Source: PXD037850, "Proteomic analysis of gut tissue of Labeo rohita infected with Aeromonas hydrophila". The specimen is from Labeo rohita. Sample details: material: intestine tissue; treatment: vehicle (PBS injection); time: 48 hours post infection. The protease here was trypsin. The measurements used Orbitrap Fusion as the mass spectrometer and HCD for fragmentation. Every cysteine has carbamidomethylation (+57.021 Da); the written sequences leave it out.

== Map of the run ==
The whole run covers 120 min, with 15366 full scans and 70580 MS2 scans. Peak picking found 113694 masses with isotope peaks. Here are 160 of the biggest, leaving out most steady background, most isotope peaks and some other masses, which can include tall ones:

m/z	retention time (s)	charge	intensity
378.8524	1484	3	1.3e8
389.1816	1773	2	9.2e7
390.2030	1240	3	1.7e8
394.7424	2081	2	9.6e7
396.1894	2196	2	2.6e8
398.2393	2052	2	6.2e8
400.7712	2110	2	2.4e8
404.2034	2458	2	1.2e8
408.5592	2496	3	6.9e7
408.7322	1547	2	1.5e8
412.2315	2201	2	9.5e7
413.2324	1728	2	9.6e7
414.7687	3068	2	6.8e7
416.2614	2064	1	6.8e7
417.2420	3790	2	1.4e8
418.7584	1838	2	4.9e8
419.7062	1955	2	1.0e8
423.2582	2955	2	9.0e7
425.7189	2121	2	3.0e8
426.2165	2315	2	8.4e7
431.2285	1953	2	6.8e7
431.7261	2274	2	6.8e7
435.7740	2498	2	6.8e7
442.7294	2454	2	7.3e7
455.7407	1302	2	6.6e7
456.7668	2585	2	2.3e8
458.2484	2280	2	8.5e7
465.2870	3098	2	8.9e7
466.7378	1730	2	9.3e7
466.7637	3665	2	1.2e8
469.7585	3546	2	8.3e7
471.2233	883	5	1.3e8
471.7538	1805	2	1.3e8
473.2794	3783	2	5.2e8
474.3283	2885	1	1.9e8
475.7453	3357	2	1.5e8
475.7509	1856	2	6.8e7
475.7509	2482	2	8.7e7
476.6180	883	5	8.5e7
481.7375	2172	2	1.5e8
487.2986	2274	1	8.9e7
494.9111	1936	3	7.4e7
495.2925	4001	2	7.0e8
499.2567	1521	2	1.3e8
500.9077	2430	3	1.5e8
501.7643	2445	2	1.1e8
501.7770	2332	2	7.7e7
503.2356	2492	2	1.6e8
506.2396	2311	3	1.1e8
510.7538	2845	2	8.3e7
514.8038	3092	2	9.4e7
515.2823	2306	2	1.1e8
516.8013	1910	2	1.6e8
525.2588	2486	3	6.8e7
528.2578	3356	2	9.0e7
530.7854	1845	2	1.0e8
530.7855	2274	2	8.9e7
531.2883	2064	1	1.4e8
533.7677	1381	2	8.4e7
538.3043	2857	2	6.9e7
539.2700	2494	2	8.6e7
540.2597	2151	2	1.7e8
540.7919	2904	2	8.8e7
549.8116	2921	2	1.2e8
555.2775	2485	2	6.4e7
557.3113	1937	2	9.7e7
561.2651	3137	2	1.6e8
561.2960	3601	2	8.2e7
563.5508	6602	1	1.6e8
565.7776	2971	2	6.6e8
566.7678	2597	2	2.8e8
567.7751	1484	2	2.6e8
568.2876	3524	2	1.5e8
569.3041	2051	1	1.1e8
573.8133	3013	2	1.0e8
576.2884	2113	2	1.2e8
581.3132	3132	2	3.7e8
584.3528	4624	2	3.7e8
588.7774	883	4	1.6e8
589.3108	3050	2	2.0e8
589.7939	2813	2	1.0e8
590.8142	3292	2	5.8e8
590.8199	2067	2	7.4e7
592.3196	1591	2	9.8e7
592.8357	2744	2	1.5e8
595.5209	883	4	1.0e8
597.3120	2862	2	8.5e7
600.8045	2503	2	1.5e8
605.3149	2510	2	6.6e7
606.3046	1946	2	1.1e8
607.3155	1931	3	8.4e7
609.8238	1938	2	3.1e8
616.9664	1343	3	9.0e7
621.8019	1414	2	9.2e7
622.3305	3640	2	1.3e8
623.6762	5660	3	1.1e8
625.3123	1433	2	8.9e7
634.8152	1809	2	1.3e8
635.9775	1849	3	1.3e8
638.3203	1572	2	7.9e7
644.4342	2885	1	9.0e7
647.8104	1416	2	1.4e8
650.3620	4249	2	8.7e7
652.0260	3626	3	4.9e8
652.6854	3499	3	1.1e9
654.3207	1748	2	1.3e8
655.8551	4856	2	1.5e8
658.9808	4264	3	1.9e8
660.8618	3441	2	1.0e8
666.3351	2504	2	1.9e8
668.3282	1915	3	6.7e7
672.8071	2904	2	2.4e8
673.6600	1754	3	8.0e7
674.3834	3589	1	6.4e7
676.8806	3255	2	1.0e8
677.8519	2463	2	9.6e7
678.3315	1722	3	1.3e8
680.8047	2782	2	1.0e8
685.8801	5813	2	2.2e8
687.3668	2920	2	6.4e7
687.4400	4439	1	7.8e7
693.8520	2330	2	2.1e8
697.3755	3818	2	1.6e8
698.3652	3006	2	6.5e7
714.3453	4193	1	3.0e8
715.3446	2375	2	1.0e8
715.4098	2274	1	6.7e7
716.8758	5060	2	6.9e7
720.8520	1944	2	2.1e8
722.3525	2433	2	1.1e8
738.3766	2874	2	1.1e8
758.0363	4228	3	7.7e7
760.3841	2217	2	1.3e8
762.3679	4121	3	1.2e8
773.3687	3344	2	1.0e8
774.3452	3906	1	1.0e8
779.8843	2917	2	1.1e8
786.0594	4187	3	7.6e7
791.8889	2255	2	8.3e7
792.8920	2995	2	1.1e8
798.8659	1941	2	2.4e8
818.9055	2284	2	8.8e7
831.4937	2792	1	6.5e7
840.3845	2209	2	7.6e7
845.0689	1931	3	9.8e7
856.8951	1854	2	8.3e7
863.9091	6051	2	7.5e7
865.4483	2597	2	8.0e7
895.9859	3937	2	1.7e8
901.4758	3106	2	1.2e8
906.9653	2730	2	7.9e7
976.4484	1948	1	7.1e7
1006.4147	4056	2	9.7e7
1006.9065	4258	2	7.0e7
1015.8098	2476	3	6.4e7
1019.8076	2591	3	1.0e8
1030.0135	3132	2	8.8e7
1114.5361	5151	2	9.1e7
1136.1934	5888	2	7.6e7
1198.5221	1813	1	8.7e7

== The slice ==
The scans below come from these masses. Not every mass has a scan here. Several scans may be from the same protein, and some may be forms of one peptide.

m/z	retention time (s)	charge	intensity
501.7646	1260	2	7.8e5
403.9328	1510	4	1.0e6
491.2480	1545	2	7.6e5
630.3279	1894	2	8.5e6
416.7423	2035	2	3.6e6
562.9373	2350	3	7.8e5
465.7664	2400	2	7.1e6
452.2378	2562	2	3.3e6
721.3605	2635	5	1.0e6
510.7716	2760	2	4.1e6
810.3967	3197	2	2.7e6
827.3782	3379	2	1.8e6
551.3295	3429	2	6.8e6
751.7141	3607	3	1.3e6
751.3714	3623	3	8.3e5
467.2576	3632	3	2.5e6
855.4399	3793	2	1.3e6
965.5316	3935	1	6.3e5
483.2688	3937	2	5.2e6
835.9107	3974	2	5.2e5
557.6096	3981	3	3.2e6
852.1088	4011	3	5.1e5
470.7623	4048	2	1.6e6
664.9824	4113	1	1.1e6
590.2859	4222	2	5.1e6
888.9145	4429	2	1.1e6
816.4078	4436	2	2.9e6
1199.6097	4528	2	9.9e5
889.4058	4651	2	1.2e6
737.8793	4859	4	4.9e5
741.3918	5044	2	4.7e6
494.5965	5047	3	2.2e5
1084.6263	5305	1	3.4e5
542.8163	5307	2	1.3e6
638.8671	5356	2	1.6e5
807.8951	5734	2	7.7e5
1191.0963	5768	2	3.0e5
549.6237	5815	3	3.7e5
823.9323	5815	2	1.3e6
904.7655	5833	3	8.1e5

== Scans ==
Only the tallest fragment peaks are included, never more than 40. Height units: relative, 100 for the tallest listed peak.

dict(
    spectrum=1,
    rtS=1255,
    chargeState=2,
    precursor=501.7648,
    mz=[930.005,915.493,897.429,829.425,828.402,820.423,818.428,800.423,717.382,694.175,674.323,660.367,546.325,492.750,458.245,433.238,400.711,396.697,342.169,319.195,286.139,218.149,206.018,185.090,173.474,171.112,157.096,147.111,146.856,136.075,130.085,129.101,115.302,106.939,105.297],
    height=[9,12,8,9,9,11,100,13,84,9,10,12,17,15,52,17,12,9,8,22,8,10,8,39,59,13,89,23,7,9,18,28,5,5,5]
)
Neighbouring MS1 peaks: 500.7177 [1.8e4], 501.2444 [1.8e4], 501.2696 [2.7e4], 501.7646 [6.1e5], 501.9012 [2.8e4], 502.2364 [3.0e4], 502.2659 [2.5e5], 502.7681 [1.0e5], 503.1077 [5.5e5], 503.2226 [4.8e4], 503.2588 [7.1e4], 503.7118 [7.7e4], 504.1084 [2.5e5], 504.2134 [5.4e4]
Matched peaks: 818.428 = y8, 157.096 = a2, 717.382 = y7, 458.245 = y9²⁺, 185.090 = b2, 129.101 = y1-H2O, 147.111 = y1, 319.195 = y3, 130.085 = y1-NH3, 433.238 = y4, 546.325 = y5, 492.750 = p-H2O²⁺, 800.423 = y8-H2O, 660.367 = y6, 400.711 = y8-H2O²⁺, 915.493 = y9, 218.149 = y2, 286.139 = b3
Peptide call: SPTGNLNTAK
Confidence: very high, 99%
Next best: none in contention
From: Collagen alpha-6(VI) chain (H4Q32_017381, A0ABQ8LZM1)

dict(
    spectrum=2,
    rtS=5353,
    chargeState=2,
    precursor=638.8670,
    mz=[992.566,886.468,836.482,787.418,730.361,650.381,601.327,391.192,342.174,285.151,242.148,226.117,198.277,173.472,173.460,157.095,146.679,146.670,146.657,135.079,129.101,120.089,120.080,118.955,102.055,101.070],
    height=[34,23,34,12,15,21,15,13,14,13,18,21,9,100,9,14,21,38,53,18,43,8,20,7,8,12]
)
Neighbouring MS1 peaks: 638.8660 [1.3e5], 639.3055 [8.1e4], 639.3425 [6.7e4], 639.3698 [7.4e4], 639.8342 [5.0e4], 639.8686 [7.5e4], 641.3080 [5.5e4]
Matched peaks: 129.101 = a1, 836.482 = y8, 992.566 = y10, 650.381 = y6, 242.148 = internal-AIG, 157.095 = b1, 342.174 = b3, 285.151 = b2, 101.070 = Q immonium
Peptide call: [Carbamyl]-IQGVSVYAIGVK
Confidence: low, 40%
Next best: another sequence or form (low, 60%)
From: Collagen alpha-6(VI) chain (H4Q32_017381, A0ABQ8LZM1), if the peptide is right

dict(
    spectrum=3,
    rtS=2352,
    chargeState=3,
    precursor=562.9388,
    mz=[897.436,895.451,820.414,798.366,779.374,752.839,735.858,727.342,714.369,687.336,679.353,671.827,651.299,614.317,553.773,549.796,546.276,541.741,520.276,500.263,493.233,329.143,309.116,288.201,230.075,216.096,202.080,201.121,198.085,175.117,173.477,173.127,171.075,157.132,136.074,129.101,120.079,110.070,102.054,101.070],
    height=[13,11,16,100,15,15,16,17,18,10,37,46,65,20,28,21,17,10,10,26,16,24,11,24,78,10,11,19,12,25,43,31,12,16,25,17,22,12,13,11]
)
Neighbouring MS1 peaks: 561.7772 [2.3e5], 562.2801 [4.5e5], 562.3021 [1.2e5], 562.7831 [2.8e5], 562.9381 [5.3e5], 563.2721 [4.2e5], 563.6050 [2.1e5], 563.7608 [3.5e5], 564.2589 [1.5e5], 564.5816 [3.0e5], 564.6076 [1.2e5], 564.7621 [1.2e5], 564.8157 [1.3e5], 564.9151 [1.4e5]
Matched peaks: 671.827 = y11²⁺, 500.263 = y8²⁺, 175.117 = y1, 288.201 = y2, 549.796 = y9²⁺, 614.317 = y10²⁺, 714.369 = y6, 727.342 = y12-NH3²⁺, 546.276 = y4, 735.858 = y12²⁺, 779.374 = y13²⁺, 102.054 = a1, 101.070 = Q immonium
Peptide call: ESQDEVREPAEELR
Confidence: very high, 99%
Next best: none in contention
From: Collagen alpha-6(VI) chain (H4Q32_017381, A0ABQ8LZM1)

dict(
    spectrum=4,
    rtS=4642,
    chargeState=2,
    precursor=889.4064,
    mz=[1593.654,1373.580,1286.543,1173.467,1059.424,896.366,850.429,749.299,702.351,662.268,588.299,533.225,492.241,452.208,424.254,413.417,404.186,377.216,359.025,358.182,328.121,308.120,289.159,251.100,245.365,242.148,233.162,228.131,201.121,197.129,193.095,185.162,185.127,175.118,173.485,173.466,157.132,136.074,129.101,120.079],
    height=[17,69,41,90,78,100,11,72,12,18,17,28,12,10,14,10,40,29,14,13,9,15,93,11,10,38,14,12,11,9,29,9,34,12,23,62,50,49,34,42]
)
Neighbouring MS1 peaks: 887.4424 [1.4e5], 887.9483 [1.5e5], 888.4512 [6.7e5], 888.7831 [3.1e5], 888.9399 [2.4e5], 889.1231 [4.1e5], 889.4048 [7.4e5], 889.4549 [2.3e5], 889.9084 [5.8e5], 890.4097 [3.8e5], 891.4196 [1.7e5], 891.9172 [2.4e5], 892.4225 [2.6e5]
Matched peaks: 896.366 = y8, 289.159 = y3, 1173.467 = y10, 1059.424 = y9, 749.299 = y7, 1373.580 = y12, 157.132 = a2, 136.074 = Y immonium, 120.079 = F immonium, 1286.543 = y11, 404.186 = y4, 242.148 = b3, 185.127 = b2, 533.225 = y5, 662.268 = y6, 1593.654 = y14, 308.120 = internal-GYS, 492.241 = b5, 228.131 = internal-LN, 175.118 = y1, 201.121 = internal-SL, 251.100 = internal-YS
Peptide call: ALGYSLNYFSEEN[Deamidated]GGR
Confidence: very high, 99%
Next best: none in contention
From: Collagen alpha-6(VI) chain (H4Q32_017381, A0ABQ8LZM1)

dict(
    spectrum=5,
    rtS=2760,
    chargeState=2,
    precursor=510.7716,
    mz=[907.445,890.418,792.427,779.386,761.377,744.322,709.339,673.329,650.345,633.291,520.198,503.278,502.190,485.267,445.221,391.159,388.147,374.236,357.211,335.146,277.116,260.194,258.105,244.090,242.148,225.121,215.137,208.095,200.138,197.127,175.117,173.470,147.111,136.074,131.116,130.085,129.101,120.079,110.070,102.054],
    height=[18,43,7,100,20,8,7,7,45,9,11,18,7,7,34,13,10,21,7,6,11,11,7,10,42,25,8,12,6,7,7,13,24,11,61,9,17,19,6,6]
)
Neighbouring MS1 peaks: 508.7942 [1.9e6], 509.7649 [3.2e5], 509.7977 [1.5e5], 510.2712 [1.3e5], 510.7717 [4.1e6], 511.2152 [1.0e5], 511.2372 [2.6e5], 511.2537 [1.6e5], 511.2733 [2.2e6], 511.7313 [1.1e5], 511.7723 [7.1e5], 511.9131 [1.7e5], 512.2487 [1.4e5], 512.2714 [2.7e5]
Matched peaks: 779.386 = y6, 650.345 = y5, 890.418 = y7-NH3, 242.148 = b2, 445.221 = y7-H2O²⁺, 225.121 = b2-NH3, 147.111 = y1, 374.236 = y3, 761.377 = y6-H2O, 120.079 = F immonium, 503.278 = y4, 907.445 = y7, 129.101 = y1-H2O, 391.159 = internal-FEN, 520.198 = internal-EFEN, 277.116 = internal-EF, 260.194 = y2, 244.090 = internal-EN, 130.085 = y1-NH3, 258.105 = internal-QE, 357.211 = y3-NH3, 485.267 = y4-H2O, 102.054 = E immonium
Peptide call: LQEFENIK
Confidence: very high, 99%
Next best: none in contention
From: Collagen alpha-6(VI) chain (H4Q32_017381, A0ABQ8LZM1)

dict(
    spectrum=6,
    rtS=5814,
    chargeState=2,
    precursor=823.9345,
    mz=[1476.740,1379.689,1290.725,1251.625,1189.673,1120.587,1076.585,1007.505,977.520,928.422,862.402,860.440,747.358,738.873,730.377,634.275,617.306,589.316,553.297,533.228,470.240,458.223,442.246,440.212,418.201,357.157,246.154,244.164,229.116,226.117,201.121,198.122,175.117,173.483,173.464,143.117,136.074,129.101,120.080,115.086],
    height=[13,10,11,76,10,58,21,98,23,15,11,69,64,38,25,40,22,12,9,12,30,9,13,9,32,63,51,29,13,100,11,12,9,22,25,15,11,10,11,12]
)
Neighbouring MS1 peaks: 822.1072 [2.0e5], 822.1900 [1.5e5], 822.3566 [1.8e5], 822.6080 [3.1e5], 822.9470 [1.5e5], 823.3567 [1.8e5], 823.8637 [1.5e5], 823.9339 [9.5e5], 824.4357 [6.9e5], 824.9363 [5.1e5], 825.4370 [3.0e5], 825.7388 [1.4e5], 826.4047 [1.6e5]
Matched peaks: 226.117 = internal-PQ, 1007.505 = y9, 1251.625 = y11, 860.440 = y8, 747.358 = y7, 357.157 = internal-PQM, 1120.587 = y10, 246.154 = y2, 634.275 = y6, 738.873 = y13²⁺, 418.201 = y4, 470.240 = internal-IPQM, 617.306 = internal-PQMLF, 143.117 = a2, 1476.740 = y13, 198.122 = internal-PQ-CO, 533.228 = y5, 120.080 = F immonium, 1379.689 = y12, 175.117 = y1
Peptide call: GIPQMLFIITDGDAR
Confidence: very high, 99%
Next best: none in contention
From: Collagen alpha-6(VI) chain (H4Q32_017381, A0ABQ8LZM1)

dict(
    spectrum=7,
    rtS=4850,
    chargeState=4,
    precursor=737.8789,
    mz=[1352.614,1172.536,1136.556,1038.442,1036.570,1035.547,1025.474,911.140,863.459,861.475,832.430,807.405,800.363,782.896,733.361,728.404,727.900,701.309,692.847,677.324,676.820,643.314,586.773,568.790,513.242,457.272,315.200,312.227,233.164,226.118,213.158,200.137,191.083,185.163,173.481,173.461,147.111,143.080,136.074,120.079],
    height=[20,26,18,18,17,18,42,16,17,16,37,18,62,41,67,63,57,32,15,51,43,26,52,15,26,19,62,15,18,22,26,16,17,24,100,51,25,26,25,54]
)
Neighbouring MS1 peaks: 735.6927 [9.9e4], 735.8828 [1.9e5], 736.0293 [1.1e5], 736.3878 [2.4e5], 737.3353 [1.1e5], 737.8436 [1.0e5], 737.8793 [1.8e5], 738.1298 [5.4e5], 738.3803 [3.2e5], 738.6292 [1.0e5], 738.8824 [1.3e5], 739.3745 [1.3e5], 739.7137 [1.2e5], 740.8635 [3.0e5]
Matched peaks: 733.361 = y15²⁺, 315.200 = y3, 800.363 = b8, 120.079 = F immonium, 586.773 = b11²⁺, 677.324 = y14²⁺ iso1, 676.820 = y14²⁺, 1025.474 = b10, 782.896 = y16²⁺, 832.430 = y17²⁺, 513.242 = b10²⁺, 1172.536 = b11, 643.314 = b12²⁺, 213.158 = internal-LV, 143.080 = internal-AA, 147.111 = y1, 185.163 = internal-LV-CO, 226.118 = internal-PQ, 457.272 = y5, 1136.556 = y12, 191.083 = a2, 200.137 = y2-H2O, 692.847 = b13²⁺, 568.790 = y12²⁺, 312.227 = internal-LVV
Peptide call: SMGGRPDVPQFLVVITDGEAHDAVAAPAK
Confidence: high, 90%
Next best: none in contention
From: Collagen alpha-6(VI) chain (H4Q32_017381, A0ABQ8LZM1)

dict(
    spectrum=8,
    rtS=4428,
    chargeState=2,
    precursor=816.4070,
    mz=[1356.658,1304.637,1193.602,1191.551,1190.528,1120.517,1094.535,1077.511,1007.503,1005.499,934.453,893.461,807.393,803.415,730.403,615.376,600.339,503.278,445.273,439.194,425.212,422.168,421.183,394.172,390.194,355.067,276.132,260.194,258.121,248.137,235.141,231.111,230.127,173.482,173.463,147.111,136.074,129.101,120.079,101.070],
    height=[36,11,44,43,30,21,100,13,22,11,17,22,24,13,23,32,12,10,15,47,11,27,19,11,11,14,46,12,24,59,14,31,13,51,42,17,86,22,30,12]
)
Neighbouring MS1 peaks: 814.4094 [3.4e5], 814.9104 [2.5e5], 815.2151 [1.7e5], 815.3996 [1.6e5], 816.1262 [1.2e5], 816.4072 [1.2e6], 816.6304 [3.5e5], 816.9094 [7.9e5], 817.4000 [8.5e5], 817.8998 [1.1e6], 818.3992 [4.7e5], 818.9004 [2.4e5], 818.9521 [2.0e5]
Matched peaks: 1094.535 = y10, 136.074 = Y immonium, 248.137 = a2, 439.194 = b3, 276.132 = b2, 1193.602 = y11, 1356.658 = y12, 615.376 = y6, 120.079 = F immonium, 422.168 = b3-NH3, 807.393 = p-H2O²⁺, 258.121 = b2-H2O, 730.403 = y7, 1007.503 = y9, 893.461 = y8, 129.101 = y1-H2O, 421.183 = b3-H2O, 147.111 = y1, 445.273 = y4, 1077.511 = y10-NH3, 260.194 = y2, 101.070 = a1
Peptide call: QFYVSNYDGLNALK
Confidence: very high, 99%
Next best: none in contention
From: Collagen alpha-6(VI) chain (H4Q32_017381, A0ABQ8LZM1)
Likely co-fragmented peptide: AGGGSLADAMSNVINEK, 2+, precursor 817.40. Ions: 390.194 = y3, 503.278 = y4, 803.415 = y7, 934.453 = y8, 1005.499 = y9, 1120.517 = y10, 1191.551 = y11, 1304.637 = y12

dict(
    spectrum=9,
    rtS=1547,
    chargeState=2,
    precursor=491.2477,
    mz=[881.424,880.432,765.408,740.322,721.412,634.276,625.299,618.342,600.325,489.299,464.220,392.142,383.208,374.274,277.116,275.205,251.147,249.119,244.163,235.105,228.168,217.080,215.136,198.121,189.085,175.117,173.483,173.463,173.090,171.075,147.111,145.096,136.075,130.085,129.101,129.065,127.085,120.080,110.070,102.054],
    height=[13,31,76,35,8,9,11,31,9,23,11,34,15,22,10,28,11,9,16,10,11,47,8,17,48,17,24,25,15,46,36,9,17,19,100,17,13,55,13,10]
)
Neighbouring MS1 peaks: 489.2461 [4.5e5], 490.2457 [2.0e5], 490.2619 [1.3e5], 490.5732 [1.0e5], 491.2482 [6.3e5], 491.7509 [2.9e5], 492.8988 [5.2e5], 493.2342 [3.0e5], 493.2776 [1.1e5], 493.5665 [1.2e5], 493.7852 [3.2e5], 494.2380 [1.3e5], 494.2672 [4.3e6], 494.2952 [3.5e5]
Matched peaks: 129.101 = y1-H2O, 765.408 = y6, 120.080 = F immonium, 189.085 = a2, 217.080 = b2, 147.111 = y1, 392.142 = internal-DFE, 880.432 = y7, 618.342 = y5, 275.205 = y2, 489.299 = y4, 374.274 = y3, 130.085 = y1-NH3, 383.208 = y6²⁺, 228.168 = internal-VK, 277.116 = internal-FE, 102.054 = E immonium, 600.325 = y5-H2O, 249.119 = internal-FE-CO
Peptide call: TDFEDVKK
Confidence: very high, 99%
Next best: none in contention
From: Collagen alpha-6(VI) chain (H4Q32_017381, A0ABQ8LZM1)

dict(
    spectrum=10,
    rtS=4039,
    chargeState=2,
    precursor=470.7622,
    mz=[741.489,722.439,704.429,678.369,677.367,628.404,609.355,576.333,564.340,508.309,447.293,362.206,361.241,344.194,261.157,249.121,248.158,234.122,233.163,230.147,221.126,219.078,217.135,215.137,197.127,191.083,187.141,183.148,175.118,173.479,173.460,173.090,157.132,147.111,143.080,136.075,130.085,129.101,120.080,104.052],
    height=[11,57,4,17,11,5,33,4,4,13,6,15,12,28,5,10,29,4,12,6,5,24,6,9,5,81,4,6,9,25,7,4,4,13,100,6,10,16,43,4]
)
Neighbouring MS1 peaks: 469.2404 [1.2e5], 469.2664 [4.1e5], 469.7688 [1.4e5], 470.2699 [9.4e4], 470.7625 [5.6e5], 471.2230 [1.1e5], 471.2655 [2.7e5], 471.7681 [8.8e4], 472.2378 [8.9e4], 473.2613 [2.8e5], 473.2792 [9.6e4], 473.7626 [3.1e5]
Matched peaks: 191.083 = a2, 722.439 = y6, 120.080 = F immonium, 609.355 = y5, 248.158 = y2, 344.194 = internal-LTF-H2O, 219.078 = b2, 129.101 = y1-H2O, 362.206 = internal-LTF, 508.309 = y4, 147.111 = y1, 361.241 = y3, 233.163 = internal-FI-CO, 130.085 = y1-NH3, 249.121 = internal-TF, 215.137 = internal-LT, 230.147 = y2-H2O, 197.127 = internal-LT-H2O, 221.126 = internal-TF-CO, 261.157 = internal-FI, 704.429 = y6-H2O, 187.141 = internal-LT-CO, 104.052 = M immonium
Peptide call: SMLTFITK
Confidence: very high, 99%
Next best: none in contention
From: Collagen alpha-6(VI) chain (H4Q32_017381, A0ABQ8LZM1)

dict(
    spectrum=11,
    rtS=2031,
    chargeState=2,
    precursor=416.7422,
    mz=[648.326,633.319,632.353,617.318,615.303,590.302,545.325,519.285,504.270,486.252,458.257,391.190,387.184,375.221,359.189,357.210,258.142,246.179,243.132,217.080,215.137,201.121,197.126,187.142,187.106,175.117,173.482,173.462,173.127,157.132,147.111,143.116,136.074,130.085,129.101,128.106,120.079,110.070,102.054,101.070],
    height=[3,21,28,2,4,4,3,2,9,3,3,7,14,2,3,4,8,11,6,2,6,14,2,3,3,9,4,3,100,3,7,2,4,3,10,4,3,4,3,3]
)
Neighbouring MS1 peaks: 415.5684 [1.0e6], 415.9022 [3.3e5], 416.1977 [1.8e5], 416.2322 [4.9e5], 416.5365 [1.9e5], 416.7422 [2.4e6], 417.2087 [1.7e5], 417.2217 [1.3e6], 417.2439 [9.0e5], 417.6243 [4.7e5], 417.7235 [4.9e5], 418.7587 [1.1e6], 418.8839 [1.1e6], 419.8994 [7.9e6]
Matched peaks: 173.127 = a2, 632.353 = y6, 201.121 = b2, 387.184 = internal-SGLE, 246.179 = y2, 129.101 = y1-H2O, 258.142 = internal-SGL, 147.111 = y1, 215.137 = internal-LE-CO, 243.132 = internal-LE, 357.210 = y3-H2O, 130.085 = y1-NH3, 187.106 = internal-VS, 458.257 = b5, 545.325 = y5, 102.054 = E immonium, 375.221 = y3
Peptide call: TVSGLEVK
Confidence: very high, 99%
Next best: none in contention
From: Collagen alpha-6(VI) chain (H4Q32_017381, A0ABQ8LZM1)

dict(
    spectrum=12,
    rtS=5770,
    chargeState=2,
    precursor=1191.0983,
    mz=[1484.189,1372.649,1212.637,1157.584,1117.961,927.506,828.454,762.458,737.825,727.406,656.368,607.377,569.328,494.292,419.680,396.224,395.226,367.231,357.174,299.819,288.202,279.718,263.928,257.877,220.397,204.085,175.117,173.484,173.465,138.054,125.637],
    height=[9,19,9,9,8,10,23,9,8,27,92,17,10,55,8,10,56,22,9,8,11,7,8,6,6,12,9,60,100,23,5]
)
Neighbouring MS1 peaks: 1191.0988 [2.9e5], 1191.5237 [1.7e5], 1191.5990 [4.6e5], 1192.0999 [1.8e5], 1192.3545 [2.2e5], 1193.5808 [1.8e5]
Matched peaks: 656.368 = y6, 395.226 = b4, 494.292 = b5, 727.406 = y7, 828.454 = y8, 367.231 = a4, 1372.649 = y13, 607.377 = b6, 288.202 = y2, 927.506 = y9, 1157.584 = y11, 175.117 = y1
Peptide call: [Gln->pyro-Glu]-QIAVVITDGESQDDVTAPAAELR
Confidence: high, 90%
Next best: none in contention
From: Collagen alpha-6(VI) chain (H4Q32_017381, A0ABQ8LZM1)

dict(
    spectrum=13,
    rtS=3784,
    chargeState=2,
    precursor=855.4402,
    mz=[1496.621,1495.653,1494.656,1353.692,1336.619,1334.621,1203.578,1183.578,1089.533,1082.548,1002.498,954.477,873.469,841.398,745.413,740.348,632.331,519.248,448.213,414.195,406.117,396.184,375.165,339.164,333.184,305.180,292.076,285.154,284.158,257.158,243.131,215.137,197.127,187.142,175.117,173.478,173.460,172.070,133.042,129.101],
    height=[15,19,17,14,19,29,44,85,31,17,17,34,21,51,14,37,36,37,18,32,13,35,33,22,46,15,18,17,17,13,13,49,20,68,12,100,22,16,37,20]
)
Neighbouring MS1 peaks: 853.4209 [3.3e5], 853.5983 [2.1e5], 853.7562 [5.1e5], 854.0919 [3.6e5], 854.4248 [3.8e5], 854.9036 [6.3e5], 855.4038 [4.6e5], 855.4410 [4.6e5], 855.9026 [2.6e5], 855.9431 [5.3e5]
Matched peaks: 1183.578 = y11, 841.398 = y8, 215.137 = a2, 740.348 = y7, 396.184 = b4-H2O, 954.477 = y9, 414.195 = b4, 339.164 = b3-H2O, 129.101 = y1-H2O, 285.154 = internal-ING, 1082.548 = y10, 305.180 = y3, 1353.692 = y13, 243.131 = b2
Peptide call: EINGITQLTGNTYTGK
Confidence: very high, 99%
Next best: none in contention
From: Collagen alpha-6(VI) chain (H4Q32_017381, A0ABQ8LZM1)
Likely co-fragmented peptide: TICMNSEQILADGTR, 2+, precursor 854.90. Ions: 175.117 = y1, 333.184 = y3, 375.165 = b3, 448.213 = y4, 519.248 = y5, 632.331 = y6, 745.413 = y7, 873.469 = y8, 1203.578 = y11, 1334.621 = y12, 1494.656 = y13

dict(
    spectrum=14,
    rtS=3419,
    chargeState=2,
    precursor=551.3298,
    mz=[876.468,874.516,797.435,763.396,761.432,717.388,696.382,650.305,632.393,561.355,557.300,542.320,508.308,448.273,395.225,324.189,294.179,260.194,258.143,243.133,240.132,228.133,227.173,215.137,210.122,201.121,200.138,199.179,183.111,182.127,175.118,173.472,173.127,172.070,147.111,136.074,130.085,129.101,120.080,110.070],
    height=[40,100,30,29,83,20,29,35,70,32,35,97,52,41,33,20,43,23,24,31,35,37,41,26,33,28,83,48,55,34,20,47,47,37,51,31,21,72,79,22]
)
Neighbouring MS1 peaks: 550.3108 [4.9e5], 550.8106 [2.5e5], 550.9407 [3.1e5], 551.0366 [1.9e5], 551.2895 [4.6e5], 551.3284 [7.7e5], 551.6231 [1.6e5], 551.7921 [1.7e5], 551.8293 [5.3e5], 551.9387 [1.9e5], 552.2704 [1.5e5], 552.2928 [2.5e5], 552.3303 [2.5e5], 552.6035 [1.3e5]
Matched peaks: 874.516 = y8, 542.320 = p-H2O²⁺, 761.432 = y7, 200.138 = a2, 129.101 = y1-H2O, 632.393 = y6, 183.111 = internal-IS-H2O, 147.111 = y1, 173.127 = internal-IS-CO, 448.273 = y4, 228.133 = b2, 210.122 = b2-H2O, 561.355 = y5, 243.133 = internal-IE, 201.121 = internal-IS, 215.137 = internal-TL, 260.194 = y2, 130.085 = y1-NH3, 324.189 = b3-NH3
Peptide call: QVIEAISTLK
Confidence: very high, 99%
Next best: none in contention
From: Collagen alpha-6(VI) chain (H4Q32_017381, A0ABQ8LZM1)

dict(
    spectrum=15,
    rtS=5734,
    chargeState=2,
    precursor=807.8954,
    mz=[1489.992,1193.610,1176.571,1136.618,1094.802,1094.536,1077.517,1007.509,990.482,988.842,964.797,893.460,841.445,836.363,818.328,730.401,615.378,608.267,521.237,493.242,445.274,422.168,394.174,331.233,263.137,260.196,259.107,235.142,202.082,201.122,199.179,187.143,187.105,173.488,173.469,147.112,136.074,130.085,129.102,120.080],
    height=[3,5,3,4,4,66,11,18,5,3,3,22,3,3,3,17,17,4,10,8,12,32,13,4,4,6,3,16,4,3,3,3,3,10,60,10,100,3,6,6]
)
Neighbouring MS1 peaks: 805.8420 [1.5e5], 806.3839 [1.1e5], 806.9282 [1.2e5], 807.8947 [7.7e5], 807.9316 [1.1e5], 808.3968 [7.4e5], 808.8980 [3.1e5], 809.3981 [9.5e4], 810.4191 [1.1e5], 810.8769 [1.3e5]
Against scan 8, this peptide measures about 17.02 Da lighter. Recurring here: that scan's y2, y4, y6, y7, y8, y9, y10 and y11. Shifted by that mass: that scan's b2 to 259.107, b3 to 422.168.
Matched peaks: 136.074 = Y immonium, 1094.536 = y10, 422.168 = b3, 893.460 = y8, 1007.509 = y9, 730.401 = y7, 615.378 = y6, 235.142 = internal-YV-CO, 394.174 = a3, 445.274 = y4, 1077.517 = y10-NH3, 147.112 = y1, 521.237 = b4, 493.242 = a4, 120.080 = F immonium, 260.196 = y2, 129.102 = y1-H2O, 1193.610 = y11, 990.482 = y9-NH3, 331.233 = y3, 608.267 = b5, 263.137 = internal-YV, 202.082 = internal-SN, 259.107 = b2, 1176.571 = y11-NH3, 130.085 = y1-NH3, 187.105 = internal-VS
Peptide call: [Gln->pyro-Glu]-QFYVSNYDGLNALK
Confidence: very high, 99%
Next best: none in contention
From: Collagen alpha-6(VI) chain (H4Q32_017381, A0ABQ8LZM1)

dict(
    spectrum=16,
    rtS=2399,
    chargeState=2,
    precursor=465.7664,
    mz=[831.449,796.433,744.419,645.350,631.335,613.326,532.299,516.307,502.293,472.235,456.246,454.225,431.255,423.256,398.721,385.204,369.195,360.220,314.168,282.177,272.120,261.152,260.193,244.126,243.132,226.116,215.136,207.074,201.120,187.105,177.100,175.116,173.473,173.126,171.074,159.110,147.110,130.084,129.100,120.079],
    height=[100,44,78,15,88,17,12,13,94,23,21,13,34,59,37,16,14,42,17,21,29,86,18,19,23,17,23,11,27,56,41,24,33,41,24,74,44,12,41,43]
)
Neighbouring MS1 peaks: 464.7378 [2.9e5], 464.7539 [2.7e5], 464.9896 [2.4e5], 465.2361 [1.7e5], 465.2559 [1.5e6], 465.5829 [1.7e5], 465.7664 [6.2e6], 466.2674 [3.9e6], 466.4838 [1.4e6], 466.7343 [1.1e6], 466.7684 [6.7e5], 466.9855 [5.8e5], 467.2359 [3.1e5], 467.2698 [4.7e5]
Matched peaks: 831.449 = y8, 502.293 = y5, 631.335 = y6, 261.152 = y2, 744.419 = y7, 159.110 = a2, 187.105 = b2, 147.110 = y1, 360.220 = y3, 129.100 = y1-H2O, 173.126 = internal-SL-CO, 431.255 = y4, 272.120 = internal-EAA, 201.120 = internal-SL, 215.136 = internal-LE-CO, 243.132 = internal-LE, 282.177 = b3-H2O, 244.126 = y2-NH3, 613.326 = y6-H2O, 314.168 = internal-LEA, 385.204 = internal-LEAA, 130.084 = y1-NH3
Peptide call: VSLEAAVNK
Confidence: very high, 99%
Next best: none in contention
From: Collagen alpha-6(VI) chain (H4Q32_017381, A0ABQ8LZM1)

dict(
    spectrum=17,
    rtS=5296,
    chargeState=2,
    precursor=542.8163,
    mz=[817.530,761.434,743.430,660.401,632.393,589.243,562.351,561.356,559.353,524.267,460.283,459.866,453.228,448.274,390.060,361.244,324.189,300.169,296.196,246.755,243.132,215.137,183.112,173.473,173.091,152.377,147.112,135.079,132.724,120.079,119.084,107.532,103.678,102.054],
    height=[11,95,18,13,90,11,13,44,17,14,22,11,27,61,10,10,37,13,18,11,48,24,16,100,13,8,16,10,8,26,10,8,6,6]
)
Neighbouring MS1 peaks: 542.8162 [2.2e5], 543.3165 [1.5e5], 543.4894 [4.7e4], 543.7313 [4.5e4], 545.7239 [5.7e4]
Relative to scan 14, this peptide measures about 17.03 Da lighter. Recurring here: that scan's y1, y4, y5, y6 and y7.
Matched peaks: 761.434 = y7, 632.393 = y6, 448.274 = y4, 243.132 = internal-IE, 561.356 = y5, 324.189 = b3, 453.228 = b4, 215.137 = internal-TL, 296.196 = a3, 743.430 = y7-H2O, 147.112 = y1, 183.112 = a2, 524.267 = b5, 361.244 = y3, 102.054 = E immonium
Peptide call: [Gln->pyro-Glu]-QVIEAISTLK
Confidence: very high, 99%
Next best: none in contention
From: Collagen alpha-6(VI) chain (H4Q32_017381, A0ABQ8LZM1)

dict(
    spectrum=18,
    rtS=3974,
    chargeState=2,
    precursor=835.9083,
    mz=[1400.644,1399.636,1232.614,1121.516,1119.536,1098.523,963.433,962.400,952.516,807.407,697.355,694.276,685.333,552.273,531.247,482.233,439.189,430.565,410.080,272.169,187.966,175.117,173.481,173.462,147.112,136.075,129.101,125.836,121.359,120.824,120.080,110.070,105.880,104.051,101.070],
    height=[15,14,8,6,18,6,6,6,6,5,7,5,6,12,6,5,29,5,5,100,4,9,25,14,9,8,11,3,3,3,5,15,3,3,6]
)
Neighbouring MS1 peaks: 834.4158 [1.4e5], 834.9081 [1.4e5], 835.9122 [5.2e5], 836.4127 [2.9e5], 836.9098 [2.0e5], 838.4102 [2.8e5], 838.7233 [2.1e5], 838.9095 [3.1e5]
Matched peaks: 272.169 = y2, 439.189 = b4, 1119.536 = y10, 1400.644 = b13 iso1, 110.070 = H immonium, 1399.636 = b13, 552.273 = b5, 175.117 = y1, 1232.614 = y11, 101.070 = Q immonium, 120.080 = F immonium
Peptide call: DSVHIGVVQFSDDPR
Confidence: high, 90%
Next best: none in contention
From: Collagen alpha-6(VI) chain (H4Q32_017381, A0ABQ8LZM1)

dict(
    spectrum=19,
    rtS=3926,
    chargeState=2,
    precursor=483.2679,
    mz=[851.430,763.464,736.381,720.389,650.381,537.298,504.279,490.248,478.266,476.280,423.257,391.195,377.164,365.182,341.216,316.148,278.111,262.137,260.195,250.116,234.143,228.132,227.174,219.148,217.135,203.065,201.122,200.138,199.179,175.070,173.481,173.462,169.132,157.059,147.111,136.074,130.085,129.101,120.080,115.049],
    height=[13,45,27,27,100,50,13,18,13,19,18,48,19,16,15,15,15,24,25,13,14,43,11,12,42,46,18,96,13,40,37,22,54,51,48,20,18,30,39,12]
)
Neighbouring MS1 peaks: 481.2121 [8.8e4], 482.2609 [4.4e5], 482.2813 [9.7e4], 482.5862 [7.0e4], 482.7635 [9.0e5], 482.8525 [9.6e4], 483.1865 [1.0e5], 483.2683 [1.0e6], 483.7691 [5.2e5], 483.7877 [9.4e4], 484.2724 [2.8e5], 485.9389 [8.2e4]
Matched peaks: 650.381 = y5, 537.298 = y4, 391.195 = internal-LNY, 147.111 = y1, 203.065 = b2, 763.464 = y6, 175.070 = a2, 129.101 = y1-H2O, 260.195 = y2, 136.074 = Y immonium, 423.257 = y3, 130.085 = y1-NH3, 316.148 = b3, 341.216 = internal-ILN, 504.279 = internal-ILNY
Peptide call: SDILNYIK
Confidence: very high, 99%
Next best: none in contention
From: Collagen alpha-6(VI) chain (H4Q32_017381, A0ABQ8LZM1)
Likely co-fragmented peptide: LMEILMSK, 2+, precursor 482.76. Ions: 234.143 = y2, 365.182 = y3, 478.266 = y4, 720.389 = y6, 851.430 = y7

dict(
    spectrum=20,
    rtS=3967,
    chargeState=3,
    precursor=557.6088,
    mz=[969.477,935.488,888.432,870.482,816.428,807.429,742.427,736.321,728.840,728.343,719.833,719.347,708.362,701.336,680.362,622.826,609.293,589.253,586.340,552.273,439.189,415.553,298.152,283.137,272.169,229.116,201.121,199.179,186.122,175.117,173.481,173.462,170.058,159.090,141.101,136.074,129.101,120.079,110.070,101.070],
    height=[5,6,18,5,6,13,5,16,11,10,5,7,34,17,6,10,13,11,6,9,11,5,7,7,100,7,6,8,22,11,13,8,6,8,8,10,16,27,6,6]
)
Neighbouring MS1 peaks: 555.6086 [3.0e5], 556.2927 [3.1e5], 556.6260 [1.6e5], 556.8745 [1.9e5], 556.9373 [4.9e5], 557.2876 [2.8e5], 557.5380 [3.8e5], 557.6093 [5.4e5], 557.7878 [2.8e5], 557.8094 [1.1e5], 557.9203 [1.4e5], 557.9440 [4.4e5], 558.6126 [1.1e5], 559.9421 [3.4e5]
Same neutral mass as scan 18, in a different charge state and at about the same time. Recurring here: that scan's b4, b5, y1 and y2.
Matched peaks: 272.169 = y2, 708.362 = b7, 120.079 = F immonium, 736.321 = y6, 609.293 = b6, 807.429 = b8, 175.117 = y1, 439.189 = b4, 589.253 = y5, 552.273 = b5, 680.362 = a7, 935.488 = b9, 110.070 = H immonium, 101.070 = Q immonium
Peptide call: DSVHIGVVQFSDDPR
Confidence: very high, 99%
Next best: none in contention
From: Collagen alpha-6(VI) chain (H4Q32_017381, A0ABQ8LZM1)

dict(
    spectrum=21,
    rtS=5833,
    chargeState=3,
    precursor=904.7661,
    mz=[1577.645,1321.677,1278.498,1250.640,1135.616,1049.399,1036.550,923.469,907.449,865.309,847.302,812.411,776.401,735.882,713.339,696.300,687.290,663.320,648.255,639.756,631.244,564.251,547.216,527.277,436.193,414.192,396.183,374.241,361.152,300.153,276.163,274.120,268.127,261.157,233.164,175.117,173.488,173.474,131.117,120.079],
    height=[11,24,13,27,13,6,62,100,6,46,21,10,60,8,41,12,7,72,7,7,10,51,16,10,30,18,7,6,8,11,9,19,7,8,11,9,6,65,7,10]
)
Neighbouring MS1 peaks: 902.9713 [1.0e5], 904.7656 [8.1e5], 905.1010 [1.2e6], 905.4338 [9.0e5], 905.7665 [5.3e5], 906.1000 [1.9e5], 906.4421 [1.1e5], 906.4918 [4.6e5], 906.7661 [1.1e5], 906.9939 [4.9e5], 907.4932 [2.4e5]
Matched peaks: 923.469 = y7, 663.320 = y5, 1036.550 = y8, 776.401 = y6, 564.251 = y4, 865.309 = b8, 436.193 = y3, 1250.640 = y10, 1321.677 = y11, 847.302 = b8-H2O, 274.120 = b2, 414.192 = internal-PSTQ, 547.216 = b5, 1135.616 = y9, 1278.498 = b12, 300.153 = internal-LAD, 233.164 = internal-IF-CO, 1577.645 = b15, 120.079 = F immonium, 527.277 = internal-PSTQL, 276.163 = y2, 175.117 = y1, 261.157 = internal-IF, 361.152 = b3, 648.255 = b6, 1049.399 = b10, 374.241 = internal-IFL
Peptide call: LCSADTGCPSTQLADVIFLVQCTR
Confidence: very high, 99%
Next best: none in contention
From: Collagen alpha-6(VI) chain (H4Q32_017381, A0ABQ8LZM1)

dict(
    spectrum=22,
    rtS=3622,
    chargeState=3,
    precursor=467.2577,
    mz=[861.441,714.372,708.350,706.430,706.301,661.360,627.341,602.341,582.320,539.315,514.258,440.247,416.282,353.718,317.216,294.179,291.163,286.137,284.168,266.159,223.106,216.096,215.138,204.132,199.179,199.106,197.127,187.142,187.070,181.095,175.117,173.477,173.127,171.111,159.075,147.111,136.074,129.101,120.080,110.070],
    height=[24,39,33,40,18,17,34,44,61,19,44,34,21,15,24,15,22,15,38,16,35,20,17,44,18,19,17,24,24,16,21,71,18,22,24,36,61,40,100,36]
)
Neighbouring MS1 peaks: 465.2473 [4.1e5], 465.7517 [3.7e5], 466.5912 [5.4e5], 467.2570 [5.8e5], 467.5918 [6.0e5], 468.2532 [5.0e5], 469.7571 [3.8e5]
Matched peaks: 120.080 = F immonium, 514.258 = y4, 129.101 = y1-H2O, 714.372 = y6, 284.168 = y2, 110.070 = H immonium, 147.111 = y1, 440.247 = internal-PTLQ, 627.341 = y5, 861.441 = y7, 539.315 = b5, 197.127 = b2, 266.159 = y2-H2O
Peptide call: VPTLQFSLTEHK
Confidence: very high, 99%
Next best: none in contention
From: Collagen alpha-6(VI) chain (H4Q32_017381, A0ABQ8LZM1)

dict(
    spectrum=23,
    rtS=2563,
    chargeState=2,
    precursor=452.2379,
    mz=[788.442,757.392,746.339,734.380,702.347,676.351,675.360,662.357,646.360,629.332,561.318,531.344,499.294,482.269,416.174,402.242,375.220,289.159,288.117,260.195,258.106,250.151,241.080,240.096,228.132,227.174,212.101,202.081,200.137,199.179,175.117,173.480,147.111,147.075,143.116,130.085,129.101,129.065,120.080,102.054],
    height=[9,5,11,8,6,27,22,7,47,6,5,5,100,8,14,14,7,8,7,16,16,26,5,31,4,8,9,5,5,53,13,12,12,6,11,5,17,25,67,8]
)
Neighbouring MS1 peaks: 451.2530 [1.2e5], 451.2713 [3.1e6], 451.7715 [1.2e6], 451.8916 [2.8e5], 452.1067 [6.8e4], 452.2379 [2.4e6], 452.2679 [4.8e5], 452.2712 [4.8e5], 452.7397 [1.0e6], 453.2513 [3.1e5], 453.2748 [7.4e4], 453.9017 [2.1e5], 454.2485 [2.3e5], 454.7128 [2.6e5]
Matched peaks: 499.294 = y4, 120.080 = F immonium, 646.360 = y5, 240.096 = b2-H2O, 250.151 = y4²⁺, 258.106 = b2, 402.242 = y3, 175.117 = y1, 289.159 = y2, 482.269 = y4-NH3, 102.054 = a1, 629.332 = y5-NH3, 241.080 = b2-NH3, 200.137 = internal-LN-CO, 757.392 = y6-NH3, 228.132 = internal-LN
Peptide call: EQFPLNR
Confidence: high, 90%
Next best: none in contention
From: Collagen alpha-6(VI) chain (H4Q32_017381, A0ABQ8LZM1)
Likely co-fragmented peptide: IINSVDIK, 2+, precursor 451.27. Ions: 147.111 = y1, 227.174 = b2, 260.195 = y2, 375.220 = y3, 561.318 = y5, 675.360 = y6, 788.442 = y7

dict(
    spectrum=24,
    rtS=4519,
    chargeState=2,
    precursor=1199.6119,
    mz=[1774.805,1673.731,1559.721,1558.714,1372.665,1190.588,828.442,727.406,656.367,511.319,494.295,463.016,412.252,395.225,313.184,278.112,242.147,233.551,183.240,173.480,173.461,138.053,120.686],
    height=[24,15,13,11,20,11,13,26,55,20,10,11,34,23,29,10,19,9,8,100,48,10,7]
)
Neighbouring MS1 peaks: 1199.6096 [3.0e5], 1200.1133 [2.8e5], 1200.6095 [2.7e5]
Compared with scan 12, this peptide measures about 17.03 Da heavier. Recurring here: that scan's y6, y7, y8 and y13. Moved by the same mass: scan 12's b4 to 412.252, b5 to 511.319.
Matched peaks: 656.367 = y6, 412.252 = b4, 313.184 = b3, 727.406 = y7, 1774.805 = y17, 395.225 = b4-NH3, 511.319 = b5, 1372.665 = y13, 242.147 = b2, 1673.731 = y16, 828.442 = y8, 1559.721 = y15 iso1, 1558.714 = y15, 1190.588 = p-H2O²⁺, 494.295 = b5-NH3
Peptide call: QIAVVITDGESQDDVTAPAAELR
Confidence: very high, 99%
Next best: none in contention
From: Collagen alpha-6(VI) chain (H4Q32_017381, A0ABQ8LZM1)

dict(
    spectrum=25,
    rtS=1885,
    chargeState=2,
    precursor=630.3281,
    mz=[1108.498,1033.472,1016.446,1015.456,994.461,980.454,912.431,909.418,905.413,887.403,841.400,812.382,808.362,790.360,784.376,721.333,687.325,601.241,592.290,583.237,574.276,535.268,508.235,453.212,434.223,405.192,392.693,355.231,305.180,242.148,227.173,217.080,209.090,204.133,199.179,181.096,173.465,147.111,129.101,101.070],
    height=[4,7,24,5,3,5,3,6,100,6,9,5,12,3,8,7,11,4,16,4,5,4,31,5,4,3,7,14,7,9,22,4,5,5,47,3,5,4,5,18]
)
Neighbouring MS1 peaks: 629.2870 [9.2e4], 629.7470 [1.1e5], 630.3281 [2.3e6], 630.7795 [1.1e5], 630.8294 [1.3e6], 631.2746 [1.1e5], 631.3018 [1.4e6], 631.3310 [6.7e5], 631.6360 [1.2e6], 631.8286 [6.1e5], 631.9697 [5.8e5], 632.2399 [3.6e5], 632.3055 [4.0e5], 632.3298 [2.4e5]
Matched peaks: 905.413 = y9, 199.179 = a2, 508.235 = y10-H2O²⁺, 1016.446 = y10-NH3, 227.173 = b2, 101.070 = Q immonium, 592.290 = y6, 355.231 = b3, 808.362 = y8, 242.148 = internal-IQ, 1033.472 = y10, 305.180 = y3, 721.333 = y7, 887.403 = y9-H2O, 574.276 = y6-H2O, 453.212 = y9²⁺, 1015.456 = y10-H2O, 204.133 = y2, 129.101 = y1-H2O, 601.241 = internal-PSEGTE, 434.223 = y4, 217.080 = internal-SE, 535.268 = y5, 147.111 = y1
Peptide call: IIQPSEGTETGK
Confidence: very high, 99%
Next best: none in contention
From: Collagen alpha-6(VI) chain (H4Q32_017381, A0ABQ8LZM1)

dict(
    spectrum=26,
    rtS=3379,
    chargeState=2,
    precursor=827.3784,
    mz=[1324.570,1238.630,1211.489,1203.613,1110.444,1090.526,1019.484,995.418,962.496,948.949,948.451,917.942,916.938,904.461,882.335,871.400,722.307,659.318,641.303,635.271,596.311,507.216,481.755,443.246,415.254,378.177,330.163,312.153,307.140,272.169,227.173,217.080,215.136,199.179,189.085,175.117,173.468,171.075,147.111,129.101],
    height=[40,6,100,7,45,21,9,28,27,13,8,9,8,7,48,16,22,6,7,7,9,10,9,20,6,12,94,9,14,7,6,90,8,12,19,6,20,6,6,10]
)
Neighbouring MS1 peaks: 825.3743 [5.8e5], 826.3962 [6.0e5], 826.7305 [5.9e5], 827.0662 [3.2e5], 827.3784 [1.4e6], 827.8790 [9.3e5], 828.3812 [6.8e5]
Matched peaks: 1211.489 = y10, 330.163 = b3, 217.080 = b2, 882.335 = y7, 1110.444 = y9, 1324.570 = y11, 995.418 = y8, 722.307 = y6, 443.246 = b4, 189.085 = a2, 307.140 = y2, 378.177 = y3, 199.179 = internal-II-CO, 129.101 = y1-H2O, 507.216 = y4, 312.153 = b3-H2O, 215.136 = internal-IT, 641.303 = b6-H2O, 635.271 = y5, 415.254 = a4, 147.111 = y1, 227.173 = internal-II, 659.318 = b6
Peptide call: SEIITDICSQEACK
Confidence: very high, 99%
Next best: none in contention
From: Collagen alpha-6(VI) chain (H4Q32_017381, A0ABQ8LZM1)

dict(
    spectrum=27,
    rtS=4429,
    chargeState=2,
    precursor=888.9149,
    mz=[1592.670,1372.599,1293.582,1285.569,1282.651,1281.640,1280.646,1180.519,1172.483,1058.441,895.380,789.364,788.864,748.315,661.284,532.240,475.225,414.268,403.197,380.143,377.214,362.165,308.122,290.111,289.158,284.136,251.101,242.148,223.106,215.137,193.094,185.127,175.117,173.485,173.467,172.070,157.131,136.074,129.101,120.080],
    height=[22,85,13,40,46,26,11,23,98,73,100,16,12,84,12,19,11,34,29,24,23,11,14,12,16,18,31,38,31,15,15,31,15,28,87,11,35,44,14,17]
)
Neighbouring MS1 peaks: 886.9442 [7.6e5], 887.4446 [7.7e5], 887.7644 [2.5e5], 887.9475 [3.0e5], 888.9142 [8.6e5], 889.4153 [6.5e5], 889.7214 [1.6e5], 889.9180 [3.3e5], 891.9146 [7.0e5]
Against scan 4, this peptide measures about 0.98 Da lighter. Shared peaks include that scan's b2, b3, y1 and y3. Moved by the same mass: scan 4's y4 to 403.197, y5 to 532.240, y6 to 661.284, y7 to 748.315, y8 to 895.380.
Matched peaks: 895.380 = y8, 1172.483 = y10, 1372.599 = y12, 748.315 = y7, 1058.441 = y9, 136.074 = Y immonium, 1285.569 = y11, 242.148 = b3, 157.131 = a2, 185.127 = b2, 223.106 = internal-YS-CO, 251.101 = internal-YS, 403.197 = y4, 1592.670 = y14, 532.240 = y5, 120.080 = F immonium, 289.158 = y3, 175.117 = y1, 308.122 = internal-GYS, 661.284 = y6, 290.111 = internal-GYS-H2O, 172.070 = internal-NG
Peptide call: ALGYSLNYFSEENGGR
Confidence: very high, 99%
Next best: none in contention
From: Collagen alpha-6(VI) chain (H4Q32_017381, A0ABQ8LZM1)

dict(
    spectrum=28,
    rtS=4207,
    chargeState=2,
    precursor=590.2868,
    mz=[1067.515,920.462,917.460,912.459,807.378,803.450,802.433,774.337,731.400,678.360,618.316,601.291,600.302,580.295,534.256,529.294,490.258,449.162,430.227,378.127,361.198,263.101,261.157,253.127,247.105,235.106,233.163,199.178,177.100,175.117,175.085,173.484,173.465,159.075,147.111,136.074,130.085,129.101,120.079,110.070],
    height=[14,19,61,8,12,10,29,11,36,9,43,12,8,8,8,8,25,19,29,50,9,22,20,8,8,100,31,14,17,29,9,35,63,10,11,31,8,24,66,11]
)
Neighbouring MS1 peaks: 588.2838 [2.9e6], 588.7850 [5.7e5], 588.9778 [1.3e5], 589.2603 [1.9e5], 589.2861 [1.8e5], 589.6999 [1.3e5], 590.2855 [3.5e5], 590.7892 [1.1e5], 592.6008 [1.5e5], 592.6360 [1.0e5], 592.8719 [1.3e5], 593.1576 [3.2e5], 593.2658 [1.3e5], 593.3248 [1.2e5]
Matched peaks: 235.106 = a2, 120.079 = F immonium, 917.460 = y8, 378.127 = b3, 618.316 = y5, 731.400 = y6, 802.433 = y7, 175.117 = y1, 490.258 = y4, 263.101 = b2, 449.162 = b4, 601.291 = y5-NH3, 600.302 = y5-H2O
Peptide call: DFDALQSIDR
Confidence: very high, 99%
Next best: none in contention
From: Collagen alpha-6(VI) chain (H4Q32_017381, A0ABQ8LZM1)
Likely co-fragmented peptide: LFLYDVPEGK, 2+, precursor 590.82. Ions: 147.111 = y1, 261.157 = b2, 430.227 = y4, 529.294 = y5, 807.378 = y7, 920.462 = y8

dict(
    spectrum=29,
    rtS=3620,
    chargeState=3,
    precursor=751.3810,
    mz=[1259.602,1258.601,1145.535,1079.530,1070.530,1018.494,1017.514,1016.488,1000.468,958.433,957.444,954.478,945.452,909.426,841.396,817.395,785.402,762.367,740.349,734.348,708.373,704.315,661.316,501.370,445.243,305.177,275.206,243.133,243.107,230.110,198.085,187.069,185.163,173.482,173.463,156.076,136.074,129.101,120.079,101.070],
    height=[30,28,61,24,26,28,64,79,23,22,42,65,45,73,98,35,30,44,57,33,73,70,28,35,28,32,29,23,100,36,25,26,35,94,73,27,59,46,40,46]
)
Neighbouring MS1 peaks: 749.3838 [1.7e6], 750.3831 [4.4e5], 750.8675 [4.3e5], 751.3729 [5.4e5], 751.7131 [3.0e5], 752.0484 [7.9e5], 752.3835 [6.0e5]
Against scan 13, the neutral mass is about 542.26 Da heavier. Recurring here: scan 13's y3, y7, y8 and y9. Shifted by that mass: that scan's b2 to 785.402 (b7 here).
Matched peaks: 841.396 = y8, 1016.488 = b19-NH3²⁺, 954.478 = y9, 136.074 = Y immonium, 740.349 = y7, 129.101 = y1-H2O, 101.070 = Q immonium, 305.177 = y3, 785.402 = b7, 187.069 = b2
Peptide call: GEVEKEINGITQLTGNTYTGK
Confidence: high, 90%
Next best: none in contention
From: Collagen alpha-6(VI) chain (H4Q32_017381, A0ABQ8LZM1)

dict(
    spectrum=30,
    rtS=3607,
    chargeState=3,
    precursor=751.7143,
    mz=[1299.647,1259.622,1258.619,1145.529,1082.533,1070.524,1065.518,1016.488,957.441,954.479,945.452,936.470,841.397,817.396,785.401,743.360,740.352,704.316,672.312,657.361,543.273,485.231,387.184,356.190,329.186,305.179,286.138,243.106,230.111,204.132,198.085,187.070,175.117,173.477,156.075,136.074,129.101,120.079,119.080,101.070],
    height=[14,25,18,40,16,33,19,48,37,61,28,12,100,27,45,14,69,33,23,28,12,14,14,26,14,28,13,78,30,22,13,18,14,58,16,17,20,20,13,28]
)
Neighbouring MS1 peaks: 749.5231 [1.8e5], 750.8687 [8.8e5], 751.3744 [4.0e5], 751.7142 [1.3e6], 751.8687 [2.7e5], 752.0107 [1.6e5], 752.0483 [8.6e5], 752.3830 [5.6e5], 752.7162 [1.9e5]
Relative to scan 29, this peptide measures about 1.00 Da heavier. Shared peaks include that scan's b2, b7, y3, y7, y8 and y9.
Matched peaks: 841.397 = y8, 740.352 = y7, 954.479 = y9, 1016.488 = b19-H2O²⁺, 785.401 = b7, 957.441 = b9, 1070.524 = b10, 230.111 = internal-TQ, 101.070 = Q immonium, 305.179 = y3, 672.312 = b6, 204.132 = y2, 129.101 = y1-H2O, 1065.518 = y10-NH3, 187.070 = b2, 136.074 = Y immonium, 1082.533 = y10, 387.184 = internal-EKE, 1299.647 = b12, 286.138 = b3, 543.273 = b5, 936.470 = y9-H2O
Peptide call: GEVEKEIN[Deamidated]GITQLTGNTYTGK
Confidence: high, 95%
Next best: none in contention
From: Collagen alpha-6(VI) chain (H4Q32_017381, A0ABQ8LZM1)

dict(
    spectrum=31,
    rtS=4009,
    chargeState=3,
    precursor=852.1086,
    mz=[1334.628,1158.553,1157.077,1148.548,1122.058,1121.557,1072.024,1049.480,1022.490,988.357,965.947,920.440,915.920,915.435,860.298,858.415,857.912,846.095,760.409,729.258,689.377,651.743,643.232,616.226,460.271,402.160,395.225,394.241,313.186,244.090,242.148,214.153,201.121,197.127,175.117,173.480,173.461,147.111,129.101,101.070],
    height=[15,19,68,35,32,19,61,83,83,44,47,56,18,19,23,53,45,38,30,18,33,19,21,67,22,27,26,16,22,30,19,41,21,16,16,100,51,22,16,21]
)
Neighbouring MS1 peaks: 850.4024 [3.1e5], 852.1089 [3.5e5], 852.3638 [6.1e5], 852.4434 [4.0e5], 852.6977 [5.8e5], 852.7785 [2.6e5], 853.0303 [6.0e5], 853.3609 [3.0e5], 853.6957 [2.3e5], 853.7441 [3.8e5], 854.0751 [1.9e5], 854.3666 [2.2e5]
Matched peaks: 1022.490 = y19²⁺, 1157.077 = y22²⁺, 1072.024 = y20²⁺, 858.415 = y16²⁺ iso1, 965.947 = y18²⁺, 857.912 = y16²⁺, 214.153 = a2, 846.095 = p-H2O³⁺, 1122.058 = y21²⁺ iso1, 402.160 = internal-GESQ, 395.225 = b4-NH3, 313.186 = b3, 101.070 = a1, 1121.557 = y21²⁺, 242.148 = b2, 175.117 = y1, 394.241 = b4-H2O
Peptide call: QIAVVITDGESQDDVTAPAAELRR
Confidence: high, 90%
Next best: none in contention
From: Collagen alpha-6(VI) chain (H4Q32_017381, A0ABQ8LZM1)

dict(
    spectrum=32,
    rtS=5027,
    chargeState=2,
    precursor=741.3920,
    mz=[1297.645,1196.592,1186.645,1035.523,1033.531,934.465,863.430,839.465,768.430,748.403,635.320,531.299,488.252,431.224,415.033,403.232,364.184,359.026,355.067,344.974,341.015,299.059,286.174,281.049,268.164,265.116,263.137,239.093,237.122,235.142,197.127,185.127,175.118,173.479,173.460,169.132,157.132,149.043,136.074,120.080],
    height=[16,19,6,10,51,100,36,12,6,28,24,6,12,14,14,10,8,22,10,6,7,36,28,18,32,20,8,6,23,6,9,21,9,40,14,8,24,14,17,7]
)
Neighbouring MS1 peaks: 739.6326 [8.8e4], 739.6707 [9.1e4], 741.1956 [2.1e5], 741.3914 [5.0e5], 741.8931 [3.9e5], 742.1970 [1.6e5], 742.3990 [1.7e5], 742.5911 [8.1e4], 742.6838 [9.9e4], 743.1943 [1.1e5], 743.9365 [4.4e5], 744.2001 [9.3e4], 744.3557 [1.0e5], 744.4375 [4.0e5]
Matched peaks: 934.465 = y8, 1033.531 = y9, 863.430 = y7, 268.164 = b3-H2O, 286.174 = b3, 748.403 = y6, 157.132 = a2, 635.320 = y5, 237.122 = internal-TY-CO, 185.127 = b2, 265.116 = internal-TY, 1196.592 = y10, 136.074 = Y immonium, 1297.645 = y11, 431.224 = b4-H2O, 488.252 = y4, 175.118 = y1, 263.137 = internal-YV, 364.184 = internal-TYV, 120.080 = F immonium, 235.142 = internal-YV-CO
Peptide call: ALTYVADLFNQAR
Confidence: very high, 99%
Next best: none in contention
From: Collagen alpha-6(VI) chain (H4Q32_017381, A0ABQ8LZM1)

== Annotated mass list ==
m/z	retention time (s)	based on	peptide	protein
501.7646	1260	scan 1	SPTGNLNTAK	Collagen alpha-6(VI) chain (A0ABQ8LZM1)
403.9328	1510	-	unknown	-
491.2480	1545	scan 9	TDFEDVKK	Collagen alpha-6(VI) chain (A0ABQ8LZM1)
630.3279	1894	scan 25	IIQPSEGTETGK	Collagen alpha-6(VI) chain (A0ABQ8LZM1)
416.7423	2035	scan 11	TVSGLEVK	Collagen alpha-6(VI) chain (A0ABQ8LZM1)
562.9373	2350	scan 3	ESQDEVREPAEELR	Collagen alpha-6(VI) chain (A0ABQ8LZM1)
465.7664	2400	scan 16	VSLEAAVNK	Collagen alpha-6(VI) chain (A0ABQ8LZM1)
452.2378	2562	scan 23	EQFPLNR	Collagen alpha-6(VI) chain (A0ABQ8LZM1)
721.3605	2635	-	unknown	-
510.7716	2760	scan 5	LQEFENIK	Collagen alpha-6(VI) chain (A0ABQ8LZM1)
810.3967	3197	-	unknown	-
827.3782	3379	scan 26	SEIITDICSQEACK	Collagen alpha-6(VI) chain (A0ABQ8LZM1)
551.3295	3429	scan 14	QVIEAISTLK	Collagen alpha-6(VI) chain (A0ABQ8LZM1)
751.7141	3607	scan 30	GEVEKEIN[Deamidated]GITQLTGNTYTGK	Collagen alpha-6(VI) chain (A0ABQ8LZM1)
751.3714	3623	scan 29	GEVEKEINGITQLTGNTYTGK	Collagen alpha-6(VI) chain (A0ABQ8LZM1)
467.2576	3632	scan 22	VPTLQFSLTEHK	Collagen alpha-6(VI) chain (A0ABQ8LZM1)
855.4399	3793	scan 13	EINGITQLTGNTYTGK	Collagen alpha-6(VI) chain (A0ABQ8LZM1)
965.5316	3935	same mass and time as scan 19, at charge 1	SDILNYIK	Collagen alpha-6(VI) chain (A0ABQ8LZM1)
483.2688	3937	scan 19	SDILNYIK	Collagen alpha-6(VI) chain (A0ABQ8LZM1)
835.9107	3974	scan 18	DSVHIGVVQFSDDPR	Collagen alpha-6(VI) chain (A0ABQ8LZM1)
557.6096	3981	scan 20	DSVHIGVVQFSDDPR	Collagen alpha-6(VI) chain (A0ABQ8LZM1)
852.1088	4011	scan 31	QIAVVITDGESQDDVTAPAAELRR	Collagen alpha-6(VI) chain (A0ABQ8LZM1)
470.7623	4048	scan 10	SMLTFITK	Collagen alpha-6(VI) chain (A0ABQ8LZM1)
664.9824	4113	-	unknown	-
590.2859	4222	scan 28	DFDALQSIDR	Collagen alpha-6(VI) chain (A0ABQ8LZM1)
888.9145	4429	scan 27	ALGYSLNYFSEENGGR	Collagen alpha-6(VI) chain (A0ABQ8LZM1)
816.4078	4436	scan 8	QFYVSNYDGLNALK	Collagen alpha-6(VI) chain (A0ABQ8LZM1)
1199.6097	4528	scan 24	QIAVVITDGESQDDVTAPAAELR	Collagen alpha-6(VI) chain (A0ABQ8LZM1)
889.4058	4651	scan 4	ALGYSLNYFSEEN[Deamidated]GGR	Collagen alpha-6(VI) chain (A0ABQ8LZM1)
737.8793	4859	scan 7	SMGGRPDVPQFLVVITDGEAHDAVAAPAK	Collagen alpha-6(VI) chain (A0ABQ8LZM1)
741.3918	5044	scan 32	ALTYVADLFNQAR	Collagen alpha-6(VI) chain (A0ABQ8LZM1)
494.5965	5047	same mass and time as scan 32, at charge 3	ALTYVADLFNQAR	Collagen alpha-6(VI) chain (A0ABQ8LZM1)
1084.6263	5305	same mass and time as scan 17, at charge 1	[Gln->pyro-Glu]-QVIEAISTLK	Collagen alpha-6(VI) chain (A0ABQ8LZM1)
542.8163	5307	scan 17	[Gln->pyro-Glu]-QVIEAISTLK	Collagen alpha-6(VI) chain (A0ABQ8LZM1)
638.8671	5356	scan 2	[Carbamyl]-IQGVSVYAIGVK (only a guess)	Collagen alpha-6(VI) chain (A0ABQ8LZM1), if the peptide is right
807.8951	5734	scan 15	[Gln->pyro-Glu]-QFYVSNYDGLNALK	Collagen alpha-6(VI) chain (A0ABQ8LZM1)
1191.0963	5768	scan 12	[Gln->pyro-Glu]-QIAVVITDGESQDDVTAPAAELR	Collagen alpha-6(VI) chain (A0ABQ8LZM1)
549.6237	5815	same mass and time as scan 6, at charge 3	GIPQMLFIITDGDAR	Collagen alpha-6(VI) chain (A0ABQ8LZM1)
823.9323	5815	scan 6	GIPQMLFIITDGDAR	Collagen alpha-6(VI) chain (A0ABQ8LZM1)
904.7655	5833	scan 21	LCSADTGCPSTQLADVIFLVQCTR	Collagen alpha-6(VI) chain (A0ABQ8LZM1)

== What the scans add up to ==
- Scans 1, 3, 4, 5, 6, 7, 8, 9, 10, 11, 12, 13, 14, 15, 16, 17, 18, 19, 20, 21, 22, 23, 24, 25, 26, 27, 28, 29, 30, 31 and 32: 25 peptides of Collagen alpha-6(VI) chain (H4Q32_017381, A0ABQ8LZM1). These scans cover residues 386-393, 421-428, 465-488, 562-569, 595-606, 609-642, 660-673, 702-729, 752-759, 769-790, 795-815, 827-855, 892-901, 907-930, 934-941, 982-1017 and 1021-1035 of its 2437 residues. Scan 2 may belong here too.